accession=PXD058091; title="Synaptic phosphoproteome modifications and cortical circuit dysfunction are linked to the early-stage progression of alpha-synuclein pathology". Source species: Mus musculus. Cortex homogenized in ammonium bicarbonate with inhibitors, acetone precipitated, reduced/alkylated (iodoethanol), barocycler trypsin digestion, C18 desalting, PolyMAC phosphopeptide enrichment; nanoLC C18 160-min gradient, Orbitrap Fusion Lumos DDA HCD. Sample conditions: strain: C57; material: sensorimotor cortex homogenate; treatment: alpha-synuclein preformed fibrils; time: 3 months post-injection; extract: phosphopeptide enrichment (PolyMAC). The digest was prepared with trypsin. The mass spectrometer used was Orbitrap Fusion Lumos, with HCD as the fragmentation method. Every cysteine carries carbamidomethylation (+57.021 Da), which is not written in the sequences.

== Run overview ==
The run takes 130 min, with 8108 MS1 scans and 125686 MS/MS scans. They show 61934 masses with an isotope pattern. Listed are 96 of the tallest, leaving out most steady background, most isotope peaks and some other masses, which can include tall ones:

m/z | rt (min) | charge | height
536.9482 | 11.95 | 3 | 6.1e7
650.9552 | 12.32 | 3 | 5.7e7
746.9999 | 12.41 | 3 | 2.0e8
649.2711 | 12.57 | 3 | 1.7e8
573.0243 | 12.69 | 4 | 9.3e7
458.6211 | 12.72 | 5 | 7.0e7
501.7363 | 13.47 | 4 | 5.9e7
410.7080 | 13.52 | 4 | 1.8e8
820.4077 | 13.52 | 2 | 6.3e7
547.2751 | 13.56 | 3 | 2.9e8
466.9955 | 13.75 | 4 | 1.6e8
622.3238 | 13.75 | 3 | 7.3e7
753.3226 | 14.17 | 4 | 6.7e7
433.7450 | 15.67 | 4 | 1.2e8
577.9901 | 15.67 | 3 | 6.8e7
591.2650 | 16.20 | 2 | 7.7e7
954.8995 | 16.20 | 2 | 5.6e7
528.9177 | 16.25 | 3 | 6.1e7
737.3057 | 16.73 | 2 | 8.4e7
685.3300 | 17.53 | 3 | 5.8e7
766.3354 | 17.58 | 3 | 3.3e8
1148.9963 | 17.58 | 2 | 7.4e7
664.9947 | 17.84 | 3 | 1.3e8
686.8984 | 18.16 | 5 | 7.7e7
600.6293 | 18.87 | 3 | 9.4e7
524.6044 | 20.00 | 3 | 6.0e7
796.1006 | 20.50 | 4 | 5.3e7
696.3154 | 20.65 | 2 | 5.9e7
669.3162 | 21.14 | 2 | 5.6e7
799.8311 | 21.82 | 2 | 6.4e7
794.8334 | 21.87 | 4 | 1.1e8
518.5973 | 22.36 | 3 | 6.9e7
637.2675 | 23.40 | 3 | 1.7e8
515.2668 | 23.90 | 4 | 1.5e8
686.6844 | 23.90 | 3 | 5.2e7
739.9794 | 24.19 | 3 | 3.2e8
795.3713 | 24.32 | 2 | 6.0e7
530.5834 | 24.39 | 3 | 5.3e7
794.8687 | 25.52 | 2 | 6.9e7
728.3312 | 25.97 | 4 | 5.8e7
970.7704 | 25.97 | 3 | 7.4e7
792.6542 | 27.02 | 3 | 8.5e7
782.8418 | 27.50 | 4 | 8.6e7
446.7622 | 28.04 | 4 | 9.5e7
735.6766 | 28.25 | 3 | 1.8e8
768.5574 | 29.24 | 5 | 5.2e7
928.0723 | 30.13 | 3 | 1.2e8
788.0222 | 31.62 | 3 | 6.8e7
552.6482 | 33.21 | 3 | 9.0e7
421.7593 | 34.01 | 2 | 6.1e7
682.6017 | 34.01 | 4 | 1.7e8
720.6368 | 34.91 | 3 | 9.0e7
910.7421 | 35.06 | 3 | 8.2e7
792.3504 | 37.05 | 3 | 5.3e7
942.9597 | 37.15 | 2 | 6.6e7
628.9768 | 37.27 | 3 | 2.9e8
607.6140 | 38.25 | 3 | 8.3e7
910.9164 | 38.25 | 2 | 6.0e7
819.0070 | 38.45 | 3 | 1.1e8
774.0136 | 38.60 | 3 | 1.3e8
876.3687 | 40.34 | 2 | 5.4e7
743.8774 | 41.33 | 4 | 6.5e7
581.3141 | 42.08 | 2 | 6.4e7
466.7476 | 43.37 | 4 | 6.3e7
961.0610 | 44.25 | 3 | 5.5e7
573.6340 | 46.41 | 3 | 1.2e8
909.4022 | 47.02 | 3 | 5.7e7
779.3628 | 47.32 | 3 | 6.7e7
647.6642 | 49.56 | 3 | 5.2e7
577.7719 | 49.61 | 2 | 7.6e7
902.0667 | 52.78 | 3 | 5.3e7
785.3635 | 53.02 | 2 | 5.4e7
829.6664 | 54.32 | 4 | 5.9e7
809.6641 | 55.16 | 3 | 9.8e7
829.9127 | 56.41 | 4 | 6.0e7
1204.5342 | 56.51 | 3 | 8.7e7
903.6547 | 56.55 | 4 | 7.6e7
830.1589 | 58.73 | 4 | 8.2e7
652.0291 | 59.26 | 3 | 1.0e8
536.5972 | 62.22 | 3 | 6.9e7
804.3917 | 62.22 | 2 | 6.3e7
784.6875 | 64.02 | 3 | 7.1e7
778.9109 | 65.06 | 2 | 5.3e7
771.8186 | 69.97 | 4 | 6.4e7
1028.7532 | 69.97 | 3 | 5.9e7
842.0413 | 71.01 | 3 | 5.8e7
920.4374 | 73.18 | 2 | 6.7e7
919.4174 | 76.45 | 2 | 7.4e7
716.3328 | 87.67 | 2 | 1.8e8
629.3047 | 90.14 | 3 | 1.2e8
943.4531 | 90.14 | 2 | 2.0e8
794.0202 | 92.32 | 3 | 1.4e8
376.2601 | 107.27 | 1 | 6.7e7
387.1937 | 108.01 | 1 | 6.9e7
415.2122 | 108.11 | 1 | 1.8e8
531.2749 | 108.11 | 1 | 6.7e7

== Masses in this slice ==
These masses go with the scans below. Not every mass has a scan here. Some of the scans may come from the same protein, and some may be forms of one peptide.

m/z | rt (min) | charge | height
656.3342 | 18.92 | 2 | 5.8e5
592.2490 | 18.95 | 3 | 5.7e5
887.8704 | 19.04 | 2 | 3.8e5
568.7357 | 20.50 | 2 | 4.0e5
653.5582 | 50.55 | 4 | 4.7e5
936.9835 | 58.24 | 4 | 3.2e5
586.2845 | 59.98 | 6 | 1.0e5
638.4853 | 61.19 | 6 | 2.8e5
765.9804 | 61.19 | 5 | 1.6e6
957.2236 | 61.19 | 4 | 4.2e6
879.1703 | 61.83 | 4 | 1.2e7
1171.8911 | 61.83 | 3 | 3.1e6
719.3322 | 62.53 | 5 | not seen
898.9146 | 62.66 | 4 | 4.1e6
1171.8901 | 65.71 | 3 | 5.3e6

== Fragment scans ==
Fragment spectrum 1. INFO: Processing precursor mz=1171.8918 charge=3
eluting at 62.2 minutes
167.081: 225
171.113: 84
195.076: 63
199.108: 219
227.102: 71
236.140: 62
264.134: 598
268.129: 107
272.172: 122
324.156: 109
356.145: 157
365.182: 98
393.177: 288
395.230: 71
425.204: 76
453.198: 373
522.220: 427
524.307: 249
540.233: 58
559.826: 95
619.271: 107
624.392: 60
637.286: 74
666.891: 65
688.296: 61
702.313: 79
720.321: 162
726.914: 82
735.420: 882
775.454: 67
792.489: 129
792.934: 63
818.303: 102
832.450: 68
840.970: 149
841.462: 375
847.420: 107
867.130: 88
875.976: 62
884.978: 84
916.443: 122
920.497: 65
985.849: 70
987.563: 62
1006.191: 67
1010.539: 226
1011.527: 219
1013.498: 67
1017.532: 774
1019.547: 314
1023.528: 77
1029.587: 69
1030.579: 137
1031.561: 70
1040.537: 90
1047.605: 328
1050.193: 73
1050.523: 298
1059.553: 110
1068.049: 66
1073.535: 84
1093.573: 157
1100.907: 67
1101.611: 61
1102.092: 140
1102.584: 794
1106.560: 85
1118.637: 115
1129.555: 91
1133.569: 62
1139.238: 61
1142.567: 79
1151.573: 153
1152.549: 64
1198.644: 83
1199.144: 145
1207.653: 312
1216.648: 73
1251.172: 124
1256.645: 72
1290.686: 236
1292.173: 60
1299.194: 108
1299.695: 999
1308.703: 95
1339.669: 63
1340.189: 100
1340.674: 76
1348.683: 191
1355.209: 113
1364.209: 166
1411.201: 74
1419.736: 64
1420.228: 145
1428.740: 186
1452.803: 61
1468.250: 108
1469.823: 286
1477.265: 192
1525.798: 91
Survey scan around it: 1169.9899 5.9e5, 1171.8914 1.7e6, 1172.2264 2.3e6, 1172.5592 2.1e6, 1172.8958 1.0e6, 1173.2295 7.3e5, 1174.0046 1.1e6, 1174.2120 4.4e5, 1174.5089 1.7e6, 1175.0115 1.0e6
Peak identities: y2+ at 272.17, y5+ at 624.39, y7+ at 792.49, y10+ at 1047.61, y10++ at 524.31, y11+ at 1118.64, y11++ at 559.83, y13++ at 666.89, y14+ at 1469.82, y14++ at 735.42, y15++ at 792.93, y16++ at 841.46, y17++ at 884.98, y18++ at 920.50, y22++ at 1151.57, y24++ at 1256.65, b2+ at 199.11, y7-NH3+ at 775.45, y10-H2O+ at 1029.59, y10-NH3+ at 1030.58, y11-NH3+ at 1101.61, y14-NH3+ at 1452.80, y14-NH3++ at 726.91, y16-H2O++ at 832.45, y17-H2O++ at 875.98, y20-H3PO4++ at 1010.54, y20-H2O++ at 1050.52, y22-H3PO4++ at 1102.58, y22-H2O++ at 1142.57, y24-H3PO4++ at 1207.65, y26-H3PO4++ at 1339.67, b3-H2O+ at 268.13, b4-H2O+ at 365.18, b7-H2O+ at 720.32, a2+ at 171.11, p-H3PO4+++ at 1139.24, internal PPE at 324.16, internal PEE at 356.15, internal PLPS at 395.23, internal PPEE at 453.20, internal PSPPEE at 637.29
Likeliest peptide: TPSPPEEPS[+79.9663]PLPSPT[+79.9663]ASPN[+0.9840]HTLAPASPAPVRPR, good
Protein: Amphiphysin (Amph, Q7TQF7)

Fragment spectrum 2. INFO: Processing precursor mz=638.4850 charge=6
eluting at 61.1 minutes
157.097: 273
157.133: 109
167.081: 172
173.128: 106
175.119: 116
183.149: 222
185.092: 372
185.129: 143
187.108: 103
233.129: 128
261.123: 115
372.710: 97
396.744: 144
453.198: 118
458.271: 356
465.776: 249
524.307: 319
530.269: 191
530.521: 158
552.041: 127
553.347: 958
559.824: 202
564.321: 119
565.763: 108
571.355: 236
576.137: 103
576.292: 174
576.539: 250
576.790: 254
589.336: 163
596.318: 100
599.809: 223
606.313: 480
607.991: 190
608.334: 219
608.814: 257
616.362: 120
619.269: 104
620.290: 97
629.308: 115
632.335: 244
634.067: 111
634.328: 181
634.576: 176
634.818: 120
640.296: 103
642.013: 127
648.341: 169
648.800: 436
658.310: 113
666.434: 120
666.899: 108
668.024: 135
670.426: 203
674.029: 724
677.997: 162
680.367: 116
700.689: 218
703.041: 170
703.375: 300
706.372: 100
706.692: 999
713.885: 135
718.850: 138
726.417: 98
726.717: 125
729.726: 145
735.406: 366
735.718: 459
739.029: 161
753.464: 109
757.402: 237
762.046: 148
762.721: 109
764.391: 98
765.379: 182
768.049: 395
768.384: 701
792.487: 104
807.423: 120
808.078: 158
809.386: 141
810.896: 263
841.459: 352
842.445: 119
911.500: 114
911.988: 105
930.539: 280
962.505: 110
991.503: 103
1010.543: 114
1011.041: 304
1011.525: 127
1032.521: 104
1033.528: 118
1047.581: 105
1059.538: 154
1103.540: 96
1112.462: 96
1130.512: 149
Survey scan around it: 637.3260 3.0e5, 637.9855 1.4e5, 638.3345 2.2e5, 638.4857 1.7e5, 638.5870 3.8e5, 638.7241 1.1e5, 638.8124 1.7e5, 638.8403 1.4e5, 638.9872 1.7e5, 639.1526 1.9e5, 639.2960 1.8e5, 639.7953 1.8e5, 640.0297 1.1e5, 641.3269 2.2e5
Compared with scan 1, the neutral mass is about 312.21 Da heavier. The peaks in common include scan 1's y7+, y10++, y11++, y13++ and y16++.
Peak identities: y1+ at 175.12, y7+ at 792.49, y7++ at 396.74, y10++ at 524.31, y11++ at 559.82, y12++ at 616.36, y13++ at 666.90, y16++ at 841.46, b2+ at 185.13, b10+ at 1130.51, b10++ at 565.76, y14-H2O++ at 726.42, y18-H2O++ at 911.50, y18-NH3++ at 911.99, y19-NH3++ at 962.51, y20-H2O++ at 1010.54, y20-NH3++ at 1011.04, b10-H3PO4+ at 1032.52, b12-H3PO4++ at 648.80, a2+ at 157.13, b10-H3PO4+ M+1 at 1033.53
Likeliest peptide: IAKTPS[+79.9663]PPEEPS[+79.9663]PLPSPTASPN[+0.9840]HTLAPASPAPVRPR, fair or IAKTPS[+79.9663]PPEEPSPLPSPTAS[+79.9663]PNHTLAPASPAPVRPR as its M+1 isotope, speculative
Protein: Amphiphysin (Amph, Q7TQF7), if the peptide is right

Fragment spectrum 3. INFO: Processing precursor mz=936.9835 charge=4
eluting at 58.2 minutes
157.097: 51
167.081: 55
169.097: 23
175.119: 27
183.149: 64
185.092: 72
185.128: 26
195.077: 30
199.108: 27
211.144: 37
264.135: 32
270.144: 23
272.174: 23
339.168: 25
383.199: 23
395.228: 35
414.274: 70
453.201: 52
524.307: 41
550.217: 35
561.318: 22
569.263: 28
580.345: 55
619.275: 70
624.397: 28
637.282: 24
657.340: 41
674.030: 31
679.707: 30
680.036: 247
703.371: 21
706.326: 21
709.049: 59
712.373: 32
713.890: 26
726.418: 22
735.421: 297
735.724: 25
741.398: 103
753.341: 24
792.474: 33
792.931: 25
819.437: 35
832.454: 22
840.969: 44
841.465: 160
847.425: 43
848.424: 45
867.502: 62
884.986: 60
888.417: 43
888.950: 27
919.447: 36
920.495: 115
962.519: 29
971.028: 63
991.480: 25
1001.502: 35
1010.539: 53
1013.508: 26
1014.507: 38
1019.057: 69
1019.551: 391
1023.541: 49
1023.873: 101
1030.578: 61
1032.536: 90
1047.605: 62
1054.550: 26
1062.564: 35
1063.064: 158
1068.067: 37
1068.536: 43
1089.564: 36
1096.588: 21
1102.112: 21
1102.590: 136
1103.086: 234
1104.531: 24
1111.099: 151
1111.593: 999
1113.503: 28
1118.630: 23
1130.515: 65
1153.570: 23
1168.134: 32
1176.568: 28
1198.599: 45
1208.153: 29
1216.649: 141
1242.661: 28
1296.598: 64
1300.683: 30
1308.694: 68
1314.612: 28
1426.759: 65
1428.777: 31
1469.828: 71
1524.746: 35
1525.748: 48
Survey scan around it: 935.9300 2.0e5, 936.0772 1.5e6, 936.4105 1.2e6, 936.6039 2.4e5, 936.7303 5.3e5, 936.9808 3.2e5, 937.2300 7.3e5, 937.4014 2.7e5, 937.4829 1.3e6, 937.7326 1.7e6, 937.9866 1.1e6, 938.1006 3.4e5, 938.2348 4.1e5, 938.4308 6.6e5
Relative to scan 1, this peptide measures about 231.25 Da heavier. The peaks in common include scan 1's y2+, y5+, y7+, y10+, y10++, y11+, y14+ and y14++.
Peak identities: y1+ at 175.12, y2+ at 272.17, y5+ at 624.40, y7+ at 792.47, y10+ at 1047.61, y10++ at 524.31, y11+ at 1118.63, y14+ at 1469.83, y14++ at 735.42, y16++ at 840.97, y20++ at 1019.06, y20+++ at 679.71, y21++ at 1062.56, y22++ at 1111.10, b2+ at 185.13, b4+ at 414.27, b10+ at 1130.52, b12+ at 1314.61, b13++ at 706.33, b14+ at 1524.75, b30++ at 1525.75, y10-NH3+ at 1030.58, y14-H2O++ at 726.42, y16-NH3++ at 832.45, y20-NH3++ at 1010.54, y22-NH3++ at 1102.59, b6-H3PO4+ at 580.35, b10-H3PO4+ at 1032.54, b10-NH3+ at 1113.50, b12-H2O+ at 1296.60, b13-H3PO4++ at 657.34, b14-H3PO4+ at 1426.76, b14-H3PO4++ at 713.89, b22-H3PO4++ at 1089.56, b26-H3PO4++ at 1300.68, internal PTA at 270.14, internal PSPL at 395.23, internal PPEE at 453.20, internal PPEEPS at 637.28, y22-NH3++ M+1 at 1103.09
Likeliest peptide: IAKTPS[+79.9663]PPEEPSPLPSPTASPNHTLAPASPAPVRPR, good
Protein: Amphiphysin (Amph, Q7TQF7)

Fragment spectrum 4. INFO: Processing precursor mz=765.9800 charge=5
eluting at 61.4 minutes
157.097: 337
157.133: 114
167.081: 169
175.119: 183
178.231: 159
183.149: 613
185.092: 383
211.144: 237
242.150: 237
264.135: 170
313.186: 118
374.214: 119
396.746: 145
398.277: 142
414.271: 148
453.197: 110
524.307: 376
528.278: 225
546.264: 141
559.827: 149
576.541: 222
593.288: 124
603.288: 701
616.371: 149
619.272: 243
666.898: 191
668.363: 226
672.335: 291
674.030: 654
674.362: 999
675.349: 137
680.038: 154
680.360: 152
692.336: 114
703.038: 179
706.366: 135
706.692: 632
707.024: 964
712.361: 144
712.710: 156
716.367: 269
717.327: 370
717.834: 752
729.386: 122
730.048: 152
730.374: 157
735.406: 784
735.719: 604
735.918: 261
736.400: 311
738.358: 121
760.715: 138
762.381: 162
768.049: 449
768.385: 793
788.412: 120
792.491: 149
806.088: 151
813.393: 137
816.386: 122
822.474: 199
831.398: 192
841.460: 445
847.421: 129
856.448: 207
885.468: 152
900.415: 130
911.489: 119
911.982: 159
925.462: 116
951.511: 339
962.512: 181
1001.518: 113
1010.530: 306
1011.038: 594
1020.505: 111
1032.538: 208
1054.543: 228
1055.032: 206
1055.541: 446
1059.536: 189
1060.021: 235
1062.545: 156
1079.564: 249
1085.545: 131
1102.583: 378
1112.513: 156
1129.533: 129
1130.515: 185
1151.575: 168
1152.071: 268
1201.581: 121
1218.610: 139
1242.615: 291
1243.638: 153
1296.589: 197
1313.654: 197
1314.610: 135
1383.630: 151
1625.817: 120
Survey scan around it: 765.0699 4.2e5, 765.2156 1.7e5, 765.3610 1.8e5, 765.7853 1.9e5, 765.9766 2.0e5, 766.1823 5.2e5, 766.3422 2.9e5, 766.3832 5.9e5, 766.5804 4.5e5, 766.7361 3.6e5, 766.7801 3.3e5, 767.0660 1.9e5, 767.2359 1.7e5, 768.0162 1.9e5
Relative to scan 3, this peptide measures about 80.96 Da heavier. The peaks in common include that scan's b4+, b10+, b12+, y1+, y7+ and y10++. Shifted by that mass, divided by the ion's charge: scan 3's y22++ to 1151.58.
Peak identities: y1+ at 175.12, y7+ at 792.49, y7++ at 396.75, y10++ at 524.31, y11++ at 559.83, y12++ at 616.37, y13++ at 666.90, y16++ at 841.46, y20+++ at 680.04, y22++ at 1151.58, y22+++ at 768.05, b4+ at 414.27, b10+ at 1130.52, b12+ at 1314.61, y18-H2O++ at 911.49, y18-NH3++ at 911.98, y19-NH3++ at 962.51, y20-H2O++ at 1010.53, y20-NH3++ at 1011.04, y22-H3PO4++ at 1102.58, b10-H3PO4+ at 1032.54, b10-H2O+ at 1112.51, b12-H2O+ at 1296.59, a2+ at 157.13, p-H2O^5 at 762.38, internal PPEE at 453.20, y22+++ M+1 at 768.39, y22++ M+1 at 1152.07
Likeliest peptide: IAKTPS[+79.9663]PPEEPSPLPS[+79.9663]PTASPN[+0.9840]HTLAPASPAPVRPR, good
Protein: Amphiphysin (Amph, Q7TQF7)

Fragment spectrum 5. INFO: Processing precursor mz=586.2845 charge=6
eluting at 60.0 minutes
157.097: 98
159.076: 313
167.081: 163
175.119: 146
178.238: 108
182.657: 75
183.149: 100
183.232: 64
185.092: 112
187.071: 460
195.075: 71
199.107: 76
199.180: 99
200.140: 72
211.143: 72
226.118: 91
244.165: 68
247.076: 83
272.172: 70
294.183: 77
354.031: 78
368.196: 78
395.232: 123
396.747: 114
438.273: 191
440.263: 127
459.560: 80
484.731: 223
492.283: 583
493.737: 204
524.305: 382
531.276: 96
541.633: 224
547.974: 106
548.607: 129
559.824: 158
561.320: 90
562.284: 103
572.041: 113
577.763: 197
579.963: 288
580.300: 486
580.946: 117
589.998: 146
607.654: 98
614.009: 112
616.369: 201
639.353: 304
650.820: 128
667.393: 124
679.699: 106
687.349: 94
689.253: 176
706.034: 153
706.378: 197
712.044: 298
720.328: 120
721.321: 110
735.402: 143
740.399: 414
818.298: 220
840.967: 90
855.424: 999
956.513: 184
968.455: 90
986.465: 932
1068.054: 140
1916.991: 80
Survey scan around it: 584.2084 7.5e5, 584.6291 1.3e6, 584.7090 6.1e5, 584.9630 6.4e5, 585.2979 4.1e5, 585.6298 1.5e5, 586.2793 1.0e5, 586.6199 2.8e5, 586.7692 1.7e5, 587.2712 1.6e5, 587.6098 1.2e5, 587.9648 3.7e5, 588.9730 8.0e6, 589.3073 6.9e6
Peak identities: y1+ at 175.12, y2+ at 272.17, y7++ at 396.75, y8++ at 440.26, y10++ at 524.31, y11++ at 559.82, y12++ at 616.37, y16++ at 840.97, y17+++ at 590.00, y20+++ at 679.70, b2+ at 199.11, b6+ at 689.25, b7+ at 818.30, b7-H3PO4+ at 720.33
Likeliest peptide: TPS[+79.9663]PPEEPSPLPS[+79.9663]PTASPNHTLAPASPAPVRPR, speculative or TPS[+79.9663]PPEEPSPLPSPTAS[+79.9663]PNHTLAPASPAPVRPR, speculative or TPS[+79.9663]PPEEPS[+79.9663]PLPSPTASPNHTLAPASPAPVRPR, speculative
Positional isomers that this scan does not fully resolve.
Protein: Amphiphysin (Amph, Q7TQF7), if the peptide is right
Another precursor seems to contribute: GEMDTFPTFK, 2+, precursor 586.77. Ions: b2+ at 187.07, y2+ at 294.18, y3+ at 395.23, y4+ at 492.28, y5+ at 639.35, y6+ at 740.40, y7+ at 855.42, y8+ at 986.47

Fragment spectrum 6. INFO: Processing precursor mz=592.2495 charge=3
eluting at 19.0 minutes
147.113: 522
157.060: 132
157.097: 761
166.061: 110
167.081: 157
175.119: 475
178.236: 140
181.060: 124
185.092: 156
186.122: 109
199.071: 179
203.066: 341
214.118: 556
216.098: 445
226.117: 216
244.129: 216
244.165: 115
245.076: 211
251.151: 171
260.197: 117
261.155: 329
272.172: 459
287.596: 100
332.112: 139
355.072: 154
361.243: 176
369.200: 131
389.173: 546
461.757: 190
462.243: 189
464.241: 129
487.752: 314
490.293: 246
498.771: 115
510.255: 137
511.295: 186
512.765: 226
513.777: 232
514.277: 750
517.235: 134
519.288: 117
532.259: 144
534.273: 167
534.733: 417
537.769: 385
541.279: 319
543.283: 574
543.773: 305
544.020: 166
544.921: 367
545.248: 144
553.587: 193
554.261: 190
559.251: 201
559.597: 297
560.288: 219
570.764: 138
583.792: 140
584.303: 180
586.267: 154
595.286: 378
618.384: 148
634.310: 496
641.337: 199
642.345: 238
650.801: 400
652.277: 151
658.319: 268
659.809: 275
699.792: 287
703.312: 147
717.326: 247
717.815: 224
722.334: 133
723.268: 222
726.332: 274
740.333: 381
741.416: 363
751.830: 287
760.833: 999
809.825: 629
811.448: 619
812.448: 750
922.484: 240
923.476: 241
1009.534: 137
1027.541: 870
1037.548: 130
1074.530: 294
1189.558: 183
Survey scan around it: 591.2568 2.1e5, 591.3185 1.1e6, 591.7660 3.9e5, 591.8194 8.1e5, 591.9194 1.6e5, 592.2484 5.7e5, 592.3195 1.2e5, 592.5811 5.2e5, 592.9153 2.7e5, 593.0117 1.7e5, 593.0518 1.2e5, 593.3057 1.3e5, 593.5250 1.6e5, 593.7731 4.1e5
Peak identities: y1+ at 147.11, y2+ at 260.20, y3+ at 361.24, y4+ at 490.29, y5+ at 618.38, y13++ at 809.83, b2+ at 157.10, b3+ at 244.13, y9-H3PO4+ at 1074.53, y9-H3PO4++ at 537.77, y10-H3PO4+ at 1189.56, y10-H3PO4++ at 595.29, y11-H3PO4++ at 659.81, y11-H2O++ at 699.79, y12-H3PO4++ at 717.33, y13-H3PO4++ at 760.83, b3-H2O+ at 226.12, p-H3PO4+++ at 559.60, internal SDE at 332.11
Likeliest peptide: GVSDEDT[+79.9663]DEEKETLK, firm
Protein: Rab GTPase-activating protein 1 (Rabgap1, A2AWA9)

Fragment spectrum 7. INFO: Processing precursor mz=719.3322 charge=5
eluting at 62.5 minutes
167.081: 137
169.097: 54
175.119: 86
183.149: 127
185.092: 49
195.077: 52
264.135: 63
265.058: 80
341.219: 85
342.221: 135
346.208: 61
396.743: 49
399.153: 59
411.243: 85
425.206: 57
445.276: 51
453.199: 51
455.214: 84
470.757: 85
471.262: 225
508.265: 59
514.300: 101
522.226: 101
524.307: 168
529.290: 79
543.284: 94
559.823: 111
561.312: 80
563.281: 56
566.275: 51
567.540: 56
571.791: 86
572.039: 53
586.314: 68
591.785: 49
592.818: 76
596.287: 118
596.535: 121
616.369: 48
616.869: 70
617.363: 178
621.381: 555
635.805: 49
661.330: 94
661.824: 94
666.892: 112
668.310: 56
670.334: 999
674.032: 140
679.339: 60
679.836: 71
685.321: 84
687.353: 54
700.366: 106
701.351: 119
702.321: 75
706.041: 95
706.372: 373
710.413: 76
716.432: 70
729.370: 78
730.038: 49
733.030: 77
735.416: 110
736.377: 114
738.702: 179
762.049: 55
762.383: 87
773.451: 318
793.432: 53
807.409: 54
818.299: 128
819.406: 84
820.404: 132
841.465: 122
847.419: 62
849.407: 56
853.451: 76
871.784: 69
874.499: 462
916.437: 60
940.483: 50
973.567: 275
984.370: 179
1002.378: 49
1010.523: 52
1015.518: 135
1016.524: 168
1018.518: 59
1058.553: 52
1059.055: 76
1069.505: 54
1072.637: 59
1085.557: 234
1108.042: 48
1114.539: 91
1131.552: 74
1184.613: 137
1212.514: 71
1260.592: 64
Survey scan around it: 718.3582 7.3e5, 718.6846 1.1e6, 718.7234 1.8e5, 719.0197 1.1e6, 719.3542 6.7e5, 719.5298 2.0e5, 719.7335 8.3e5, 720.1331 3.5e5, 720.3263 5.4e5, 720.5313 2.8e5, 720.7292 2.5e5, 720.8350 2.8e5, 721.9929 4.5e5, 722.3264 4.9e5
Peak identities: y1+ at 175.12, y7++ at 396.74, y10++ at 524.31, y11++ at 559.82, y12++ at 616.37, y12+++ at 411.24, y13++ at 666.89, y14++ at 735.42, y19++ at 1010.52, y20++ at 1059.06, y20+++ at 706.37, b7+ at 818.30, b9+ at 1002.38, b11+ at 1212.51, b9-H2O+ at 984.37, b11-H3PO4+ at 1114.54, y12++ M+1 at 616.87
Likeliest peptide: TPS[+79.9663]PPEEPSPLPS[+79.9663]PTAS[+79.9663]PNHTLAPASPAPVRPR, tentative or T[+79.9663]PSPPEEPSPLPS[+79.9663]PTAS[+79.9663]PNHTLAPASPAPVRPR, speculative or TPS[+79.9663]PPEEPS[+79.9663]PLPSPTAS[+79.9663]PNHTLAPASPAPVRPR, speculative
Positional isomers that this scan does not fully resolve.
Protein: Amphiphysin (Amph, Q7TQF7), if the peptide is right

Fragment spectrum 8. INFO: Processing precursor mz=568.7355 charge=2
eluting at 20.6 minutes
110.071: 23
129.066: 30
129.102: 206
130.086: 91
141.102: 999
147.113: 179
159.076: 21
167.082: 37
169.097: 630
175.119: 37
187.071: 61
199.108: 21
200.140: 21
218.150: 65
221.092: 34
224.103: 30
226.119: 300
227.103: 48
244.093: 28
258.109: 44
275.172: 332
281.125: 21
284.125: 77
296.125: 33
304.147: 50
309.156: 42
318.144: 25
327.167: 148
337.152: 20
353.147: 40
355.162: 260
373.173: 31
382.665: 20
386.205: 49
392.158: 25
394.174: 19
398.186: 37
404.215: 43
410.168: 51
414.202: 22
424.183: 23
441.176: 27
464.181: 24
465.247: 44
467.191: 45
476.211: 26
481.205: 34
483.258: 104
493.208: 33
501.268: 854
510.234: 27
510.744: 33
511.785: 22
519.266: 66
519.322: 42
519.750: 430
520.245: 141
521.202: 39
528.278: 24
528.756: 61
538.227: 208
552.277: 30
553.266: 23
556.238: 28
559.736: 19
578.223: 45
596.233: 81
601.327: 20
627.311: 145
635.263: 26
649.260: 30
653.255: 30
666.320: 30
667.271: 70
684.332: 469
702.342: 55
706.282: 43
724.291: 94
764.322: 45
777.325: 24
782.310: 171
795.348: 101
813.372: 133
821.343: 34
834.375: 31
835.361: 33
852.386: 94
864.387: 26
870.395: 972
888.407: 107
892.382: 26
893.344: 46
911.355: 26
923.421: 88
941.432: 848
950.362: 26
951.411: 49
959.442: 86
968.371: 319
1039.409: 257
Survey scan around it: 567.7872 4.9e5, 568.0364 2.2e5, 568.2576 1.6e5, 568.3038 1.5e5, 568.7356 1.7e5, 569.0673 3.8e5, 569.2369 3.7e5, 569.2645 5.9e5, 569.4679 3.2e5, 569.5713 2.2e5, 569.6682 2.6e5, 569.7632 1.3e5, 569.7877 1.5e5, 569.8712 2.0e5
Peak identities: y1+ at 147.11, y2+ at 218.15, y3+ at 275.17, y4+ at 404.22, y5+ at 501.27, y8+ at 782.31, y9+ at 911.36, y10+ at 968.37, y11+ at 1039.41, b2+ at 169.10, b3+ at 226.12, b4+ at 355.16, y1-H2O+ at 129.10, y1-NH3+ at 130.09, y2-H2O+ at 200.14, y4-H2O+ at 386.21, y5-H2O+ at 483.26, y7-H3PO4+ at 627.31, y8-H3PO4+ at 684.33, y9-H3PO4+ at 813.37, y9-H2O+ at 893.34, y10-H3PO4+ at 870.40, y10-H2O+ at 950.36, y11-H3PO4+ at 941.43, b4-H2O+ at 337.15, b5-H2O+ at 394.17, b7-H3PO4+ at 538.23, b9-H3PO4+ at 764.32, b10-H3PO4+ at 821.34, b11-H3PO4+ at 892.38, a2+ at 141.10, a4+ at 327.17, p-H3PO4++ at 519.75, p-H2O++ at 559.74, internal AG at 129.07, internal GE-CO at 159.08, internal GE at 187.07, internal PE-CO at 199.11, internal PE at 227.10, internal GEG at 244.09, internal AGE at 258.11, internal PEG at 284.13
Likeliest peptide: PAGEGGS[+79.9663]PEGAK, firm
Protein: Amphiphysin (Amph, Q7TQF7)

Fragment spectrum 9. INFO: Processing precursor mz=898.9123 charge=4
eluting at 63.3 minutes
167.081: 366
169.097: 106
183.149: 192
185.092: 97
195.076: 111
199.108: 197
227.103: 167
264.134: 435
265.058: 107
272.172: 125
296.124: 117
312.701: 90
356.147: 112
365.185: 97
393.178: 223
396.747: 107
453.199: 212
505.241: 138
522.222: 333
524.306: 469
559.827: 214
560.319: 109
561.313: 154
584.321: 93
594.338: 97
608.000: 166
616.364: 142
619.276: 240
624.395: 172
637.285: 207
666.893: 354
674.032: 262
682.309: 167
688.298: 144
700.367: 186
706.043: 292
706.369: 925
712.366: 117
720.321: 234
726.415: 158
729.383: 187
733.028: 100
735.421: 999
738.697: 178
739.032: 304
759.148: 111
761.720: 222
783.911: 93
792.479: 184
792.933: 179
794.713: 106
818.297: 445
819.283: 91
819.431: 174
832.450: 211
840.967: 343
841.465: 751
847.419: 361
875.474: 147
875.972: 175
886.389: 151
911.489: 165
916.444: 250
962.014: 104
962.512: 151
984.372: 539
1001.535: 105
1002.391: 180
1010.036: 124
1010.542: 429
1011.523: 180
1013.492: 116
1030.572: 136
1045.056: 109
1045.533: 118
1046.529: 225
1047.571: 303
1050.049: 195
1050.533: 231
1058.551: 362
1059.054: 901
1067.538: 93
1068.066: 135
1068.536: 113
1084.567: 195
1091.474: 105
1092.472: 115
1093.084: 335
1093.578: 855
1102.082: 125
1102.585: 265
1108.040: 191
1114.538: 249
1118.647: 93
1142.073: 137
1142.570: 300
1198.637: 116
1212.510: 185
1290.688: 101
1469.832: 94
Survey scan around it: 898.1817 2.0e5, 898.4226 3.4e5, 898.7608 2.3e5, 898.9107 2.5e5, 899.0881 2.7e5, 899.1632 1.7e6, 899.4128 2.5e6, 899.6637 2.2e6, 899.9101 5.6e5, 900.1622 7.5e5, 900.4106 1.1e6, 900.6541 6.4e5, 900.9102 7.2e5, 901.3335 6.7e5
Relative to scan 1, the neutral mass is about 78.97 Da heavier. The peaks in common include that scan's y5+, y7+, y10++, y11+, y11++, y13++, y14+ and y14++.
Peak identities: y2+ at 272.17, y5+ at 624.40, y5++ at 312.70, y7+ at 792.48, y7++ at 396.75, y10++ at 524.31, y11+ at 1118.65, y11++ at 559.83, y12++ at 616.36, y13++ at 666.89, y14+ at 1469.83, y14++ at 735.42, y16++ at 840.97, y20++ at 1059.05, y20+++ at 706.37, b2+ at 199.11, b7+ at 818.30, b9+ at 1002.39, b11+ at 1212.51, y10-NH3+ at 1030.57, y14-H2O++ at 726.42, y16-NH3++ at 832.45, y17-H3PO4++ at 875.47, y20-H3PO4++ at 1010.04, y20-NH3++ at 1050.53, y22-H3PO4++ at 1142.07, b4-H3PO4+ at 365.19, b7-H3PO4+ at 720.32, b9-H2O+ at 984.37, b11-H3PO4+ at 1114.54, internal PEE at 356.15, internal PPEE at 453.20, internal PPEEPS at 637.29, y17-H3PO4++ M+1 at 875.97, y22-H3PO4++ M+1 at 1142.57
Likeliest peptide: TPS[+79.9663]PPEEPSPLPS[+79.9663]PTAS[+79.9663]PNHTLAPASPAPVRPR, fair or TPS[+79.9663]PPEEPS[+79.9663]PLPSPTAS[+79.9663]PNHTLAPASPAPVRPR, speculative or T[+79.9663]PSPPEEPSPLPS[+79.9663]PTAS[+79.9663]PNHTLAPASPAPVRPR, speculative
Positional isomers that this scan does not fully resolve.
Protein: Amphiphysin (Amph, Q7TQF7)

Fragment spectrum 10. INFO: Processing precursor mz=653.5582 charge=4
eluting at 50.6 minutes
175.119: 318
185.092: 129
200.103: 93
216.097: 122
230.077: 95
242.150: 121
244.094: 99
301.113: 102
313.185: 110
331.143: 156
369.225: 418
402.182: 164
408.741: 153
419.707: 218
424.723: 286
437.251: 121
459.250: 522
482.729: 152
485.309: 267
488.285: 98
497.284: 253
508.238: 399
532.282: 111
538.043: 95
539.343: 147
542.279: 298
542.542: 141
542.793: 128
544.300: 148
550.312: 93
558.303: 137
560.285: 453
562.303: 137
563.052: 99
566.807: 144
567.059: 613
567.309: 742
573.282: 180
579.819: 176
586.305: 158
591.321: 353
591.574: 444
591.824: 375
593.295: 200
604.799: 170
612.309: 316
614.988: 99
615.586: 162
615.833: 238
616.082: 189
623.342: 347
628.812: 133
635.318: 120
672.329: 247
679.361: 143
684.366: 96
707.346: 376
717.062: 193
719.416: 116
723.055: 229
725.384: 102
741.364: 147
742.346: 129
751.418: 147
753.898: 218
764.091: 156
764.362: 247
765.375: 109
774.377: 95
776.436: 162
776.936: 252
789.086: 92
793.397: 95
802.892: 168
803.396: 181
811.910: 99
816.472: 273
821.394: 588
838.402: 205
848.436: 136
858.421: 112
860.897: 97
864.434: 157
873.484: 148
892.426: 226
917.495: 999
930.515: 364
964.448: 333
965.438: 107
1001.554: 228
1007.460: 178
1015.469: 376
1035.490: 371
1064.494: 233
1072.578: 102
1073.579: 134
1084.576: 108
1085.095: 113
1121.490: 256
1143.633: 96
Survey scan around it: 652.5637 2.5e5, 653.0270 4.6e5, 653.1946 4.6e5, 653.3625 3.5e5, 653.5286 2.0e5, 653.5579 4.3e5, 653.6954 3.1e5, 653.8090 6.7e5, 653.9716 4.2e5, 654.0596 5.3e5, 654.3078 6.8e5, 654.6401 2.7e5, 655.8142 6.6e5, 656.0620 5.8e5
Peak identities: y1+ at 175.12, y4+ at 539.34, y6+ at 751.42, y8+ at 1015.47, y8++ at 508.24, y10++ at 593.30, y11++ at 628.81, y12++ at 672.33, y14++ at 774.38, y15++ at 802.89, b5+ at 560.29, b6+ at 707.35, b7+ at 764.36, b8+ at 821.39, b9+ at 892.43, b10+ at 1007.46, b11+ at 1064.49, b12+ at 1121.49, b16++ at 742.35, y8-H3PO4+ at 917.50, y8-H3PO4++ at 459.25, y10-H3PO4++ at 544.30, y11-H3PO4++ at 579.82, y12-H3PO4++ at 623.34, y14-H3PO4++ at 725.38, y14-H2O++ at 765.38, y15-H3PO4++ at 753.90, b18-H2O++ at 838.40, a5+ at 532.28, a8+ at 793.40, a9+ at 864.43, internal SAG at 216.10, internal DGG at 230.08, internal AGI at 242.15, internal GAD at 244.09, internal GGAD at 301.11, y15++ M+1 at 803.40
Likeliest peptide: RQSSTFGGADGGFSAGIPS[+79.9663]PDKVHR, firm
Protein: UV radiation resistance-associated protein (Uvrag, Q8K245)

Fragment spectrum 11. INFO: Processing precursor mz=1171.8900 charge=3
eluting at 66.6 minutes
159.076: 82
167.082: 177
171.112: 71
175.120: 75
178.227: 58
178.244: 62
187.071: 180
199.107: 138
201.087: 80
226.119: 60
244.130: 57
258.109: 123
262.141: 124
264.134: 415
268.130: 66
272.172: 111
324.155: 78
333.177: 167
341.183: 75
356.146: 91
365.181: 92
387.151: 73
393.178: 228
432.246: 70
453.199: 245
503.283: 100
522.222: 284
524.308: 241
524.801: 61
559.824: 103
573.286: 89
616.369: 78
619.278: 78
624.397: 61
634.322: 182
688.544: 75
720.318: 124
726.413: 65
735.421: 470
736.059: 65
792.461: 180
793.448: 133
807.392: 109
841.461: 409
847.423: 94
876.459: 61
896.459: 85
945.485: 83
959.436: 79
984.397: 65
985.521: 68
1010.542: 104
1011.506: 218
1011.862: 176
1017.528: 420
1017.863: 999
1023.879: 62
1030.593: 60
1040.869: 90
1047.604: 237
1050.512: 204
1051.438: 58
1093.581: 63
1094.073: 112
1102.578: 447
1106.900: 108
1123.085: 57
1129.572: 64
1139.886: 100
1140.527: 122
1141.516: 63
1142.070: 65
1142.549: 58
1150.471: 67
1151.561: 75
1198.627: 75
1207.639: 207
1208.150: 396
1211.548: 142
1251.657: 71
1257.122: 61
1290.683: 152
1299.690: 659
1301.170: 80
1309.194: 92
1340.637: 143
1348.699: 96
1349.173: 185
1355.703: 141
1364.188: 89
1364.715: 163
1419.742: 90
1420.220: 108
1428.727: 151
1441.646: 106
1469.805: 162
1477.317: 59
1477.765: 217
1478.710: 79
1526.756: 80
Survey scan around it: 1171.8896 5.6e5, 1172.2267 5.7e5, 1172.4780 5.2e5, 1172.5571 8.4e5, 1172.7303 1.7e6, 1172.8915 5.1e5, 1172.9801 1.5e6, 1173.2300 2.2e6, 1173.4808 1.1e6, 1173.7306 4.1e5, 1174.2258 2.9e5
The same precursor as scan 1, but 4 min later. A modification may sit on another residue here, which would move the fragments between the two sites. The peaks in common include scan 1's b2+, y2+, y5+, y10+, y10++, y11++, y14++ and y16++.
Peak identities: y1+ at 175.12, y2+ at 272.17, y5+ at 624.40, y10+ at 1047.60, y10++ at 524.31, y11++ at 559.82, y12++ at 616.37, y14++ at 735.42, y16++ at 841.46, b2+ at 199.11, y10-NH3+ at 1030.59, y14-H2O++ at 726.41, y20-H3PO4++ at 1050.51, y22-H3PO4++ at 1142.55, b3-H2O+ at 268.13, b4-H2O+ at 365.18, b7-H2O+ at 720.32, a2+ at 171.11
Likeliest peptide: TPSPPEEPSPLPSPT[+79.9663]AS[+79.9663]PN[+0.9840]HTLAPASPAPVRPR, fair
Protein: Amphiphysin (Amph, Q7TQF7), if the peptide is right

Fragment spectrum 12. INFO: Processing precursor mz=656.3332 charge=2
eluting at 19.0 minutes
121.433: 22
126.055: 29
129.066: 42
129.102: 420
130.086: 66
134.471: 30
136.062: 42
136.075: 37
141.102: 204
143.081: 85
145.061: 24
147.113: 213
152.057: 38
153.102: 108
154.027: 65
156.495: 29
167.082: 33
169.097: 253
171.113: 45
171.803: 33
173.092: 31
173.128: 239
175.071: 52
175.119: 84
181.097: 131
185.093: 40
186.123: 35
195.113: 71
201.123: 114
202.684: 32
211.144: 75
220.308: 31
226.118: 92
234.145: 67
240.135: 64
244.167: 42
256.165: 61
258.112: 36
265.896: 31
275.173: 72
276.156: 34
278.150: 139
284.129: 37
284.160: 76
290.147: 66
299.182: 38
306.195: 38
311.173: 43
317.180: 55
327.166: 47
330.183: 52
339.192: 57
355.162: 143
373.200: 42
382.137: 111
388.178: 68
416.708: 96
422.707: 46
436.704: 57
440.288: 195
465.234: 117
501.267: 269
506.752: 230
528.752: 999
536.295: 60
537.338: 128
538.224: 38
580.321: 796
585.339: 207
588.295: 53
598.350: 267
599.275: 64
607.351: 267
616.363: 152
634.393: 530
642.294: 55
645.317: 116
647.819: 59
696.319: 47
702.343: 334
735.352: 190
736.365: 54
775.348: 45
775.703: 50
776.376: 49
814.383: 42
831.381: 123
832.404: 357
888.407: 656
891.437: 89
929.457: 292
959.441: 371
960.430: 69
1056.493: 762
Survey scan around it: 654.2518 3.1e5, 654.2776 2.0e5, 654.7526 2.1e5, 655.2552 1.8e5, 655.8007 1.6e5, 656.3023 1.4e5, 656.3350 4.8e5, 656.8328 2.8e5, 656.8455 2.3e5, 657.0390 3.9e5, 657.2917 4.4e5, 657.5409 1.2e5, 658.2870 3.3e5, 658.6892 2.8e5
Against scan 8, the neutral mass is about 175.20 Da heavier. The peaks in common include that scan's y1+, y3+ and y5+.
Peak identities: y1+ at 147.11, y3+ at 275.17, y5+ at 501.27, y6+ at 588.30, y7+ at 645.32, y8+ at 702.34, y9+ at 831.38, y10+ at 888.41, y11+ at 959.44, y12+ at 1056.49, y12++ at 528.75, b2+ at 143.08, b3+ at 256.17, y1-H2O+ at 129.10, y1-NH3+ at 130.09, y2-NH3+ at 201.12, p-NH3++ at 647.82, internal PAG at 226.12, internal PAGE at 355.16
Likeliest peptide: AALPAGEGGSPEGAK, firm
Protein: Amphiphysin (Amph, Q7TQF7)

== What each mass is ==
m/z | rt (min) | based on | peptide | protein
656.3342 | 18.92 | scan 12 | AALPAGEGGSPEGAK | Amph
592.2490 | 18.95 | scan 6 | GVSDEDT[+79.9663]DEEKETLK | Rabgap1
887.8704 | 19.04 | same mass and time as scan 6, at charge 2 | GVSDEDT[+79.9663]DEEKETLK | Rabgap1
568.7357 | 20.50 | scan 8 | PAGEGGS[+79.9663]PEGAK | Amph
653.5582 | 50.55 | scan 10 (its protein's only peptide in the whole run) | RQSSTFGGADGGFSAGIPS[+79.9663]PDKVHR | Uvrag (rests on one peptide)
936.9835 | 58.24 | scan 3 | IAKTPS[+79.9663]PPEEPSPLPSPTASPNHTLAPASPAPVRPR | Amph
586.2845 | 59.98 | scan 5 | TPS[+79.9663]PPEEPSPLPS[+79.9663]PTASPNHTLAPASPAPVRPR (only a guess) | Amph, if the peptide is right
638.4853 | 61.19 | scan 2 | IAKTPS[+79.9663]PPEEPS[+79.9663]PLPSPTASPN[+0.9840]HTLAPASPAPVRPR (uncertain) | Amph, if the peptide is right
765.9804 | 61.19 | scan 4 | IAKTPS[+79.9663]PPEEPSPLPS[+79.9663]PTASPN[+0.9840]HTLAPASPAPVRPR | Amph
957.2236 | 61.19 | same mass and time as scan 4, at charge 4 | IAKTPS[+79.9663]PPEEPSPLPS[+79.9663]PTASPN[+0.9840]HTLAPASPAPVRPR | Amph
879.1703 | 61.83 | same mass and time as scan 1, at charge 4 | TPSPPEEPS[+79.9663]PLPSPT[+79.9663]ASPN[+0.9840]HTLAPASPAPVRPR | Amph
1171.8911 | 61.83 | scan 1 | TPSPPEEPS[+79.9663]PLPSPT[+79.9663]ASPN[+0.9840]HTLAPASPAPVRPR | Amph
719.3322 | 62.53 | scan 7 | TPS[+79.9663]PPEEPSPLPS[+79.9663]PTAS[+79.9663]PNHTLAPASPAPVRPR (only a guess) | Amph, if the peptide is right
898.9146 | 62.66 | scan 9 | TPS[+79.9663]PPEEPSPLPS[+79.9663]PTAS[+79.9663]PNHTLAPASPAPVRPR (site uncertain) | Amph
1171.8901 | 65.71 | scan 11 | TPSPPEEPSPLPSPT[+79.9663]AS[+79.9663]PN[+0.9840]HTLAPASPAPVRPR (uncertain) | Amph, if the peptide is right

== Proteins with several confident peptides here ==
- Scans 1, 3, 4, 8, 9 and 12: 4 peptides of Amphiphysin (Amph, Q7TQF7). These scans cover residues 257-292 and 491-505 of its 686 residues. Scans 2, 5, 7 and 11 may belong here too.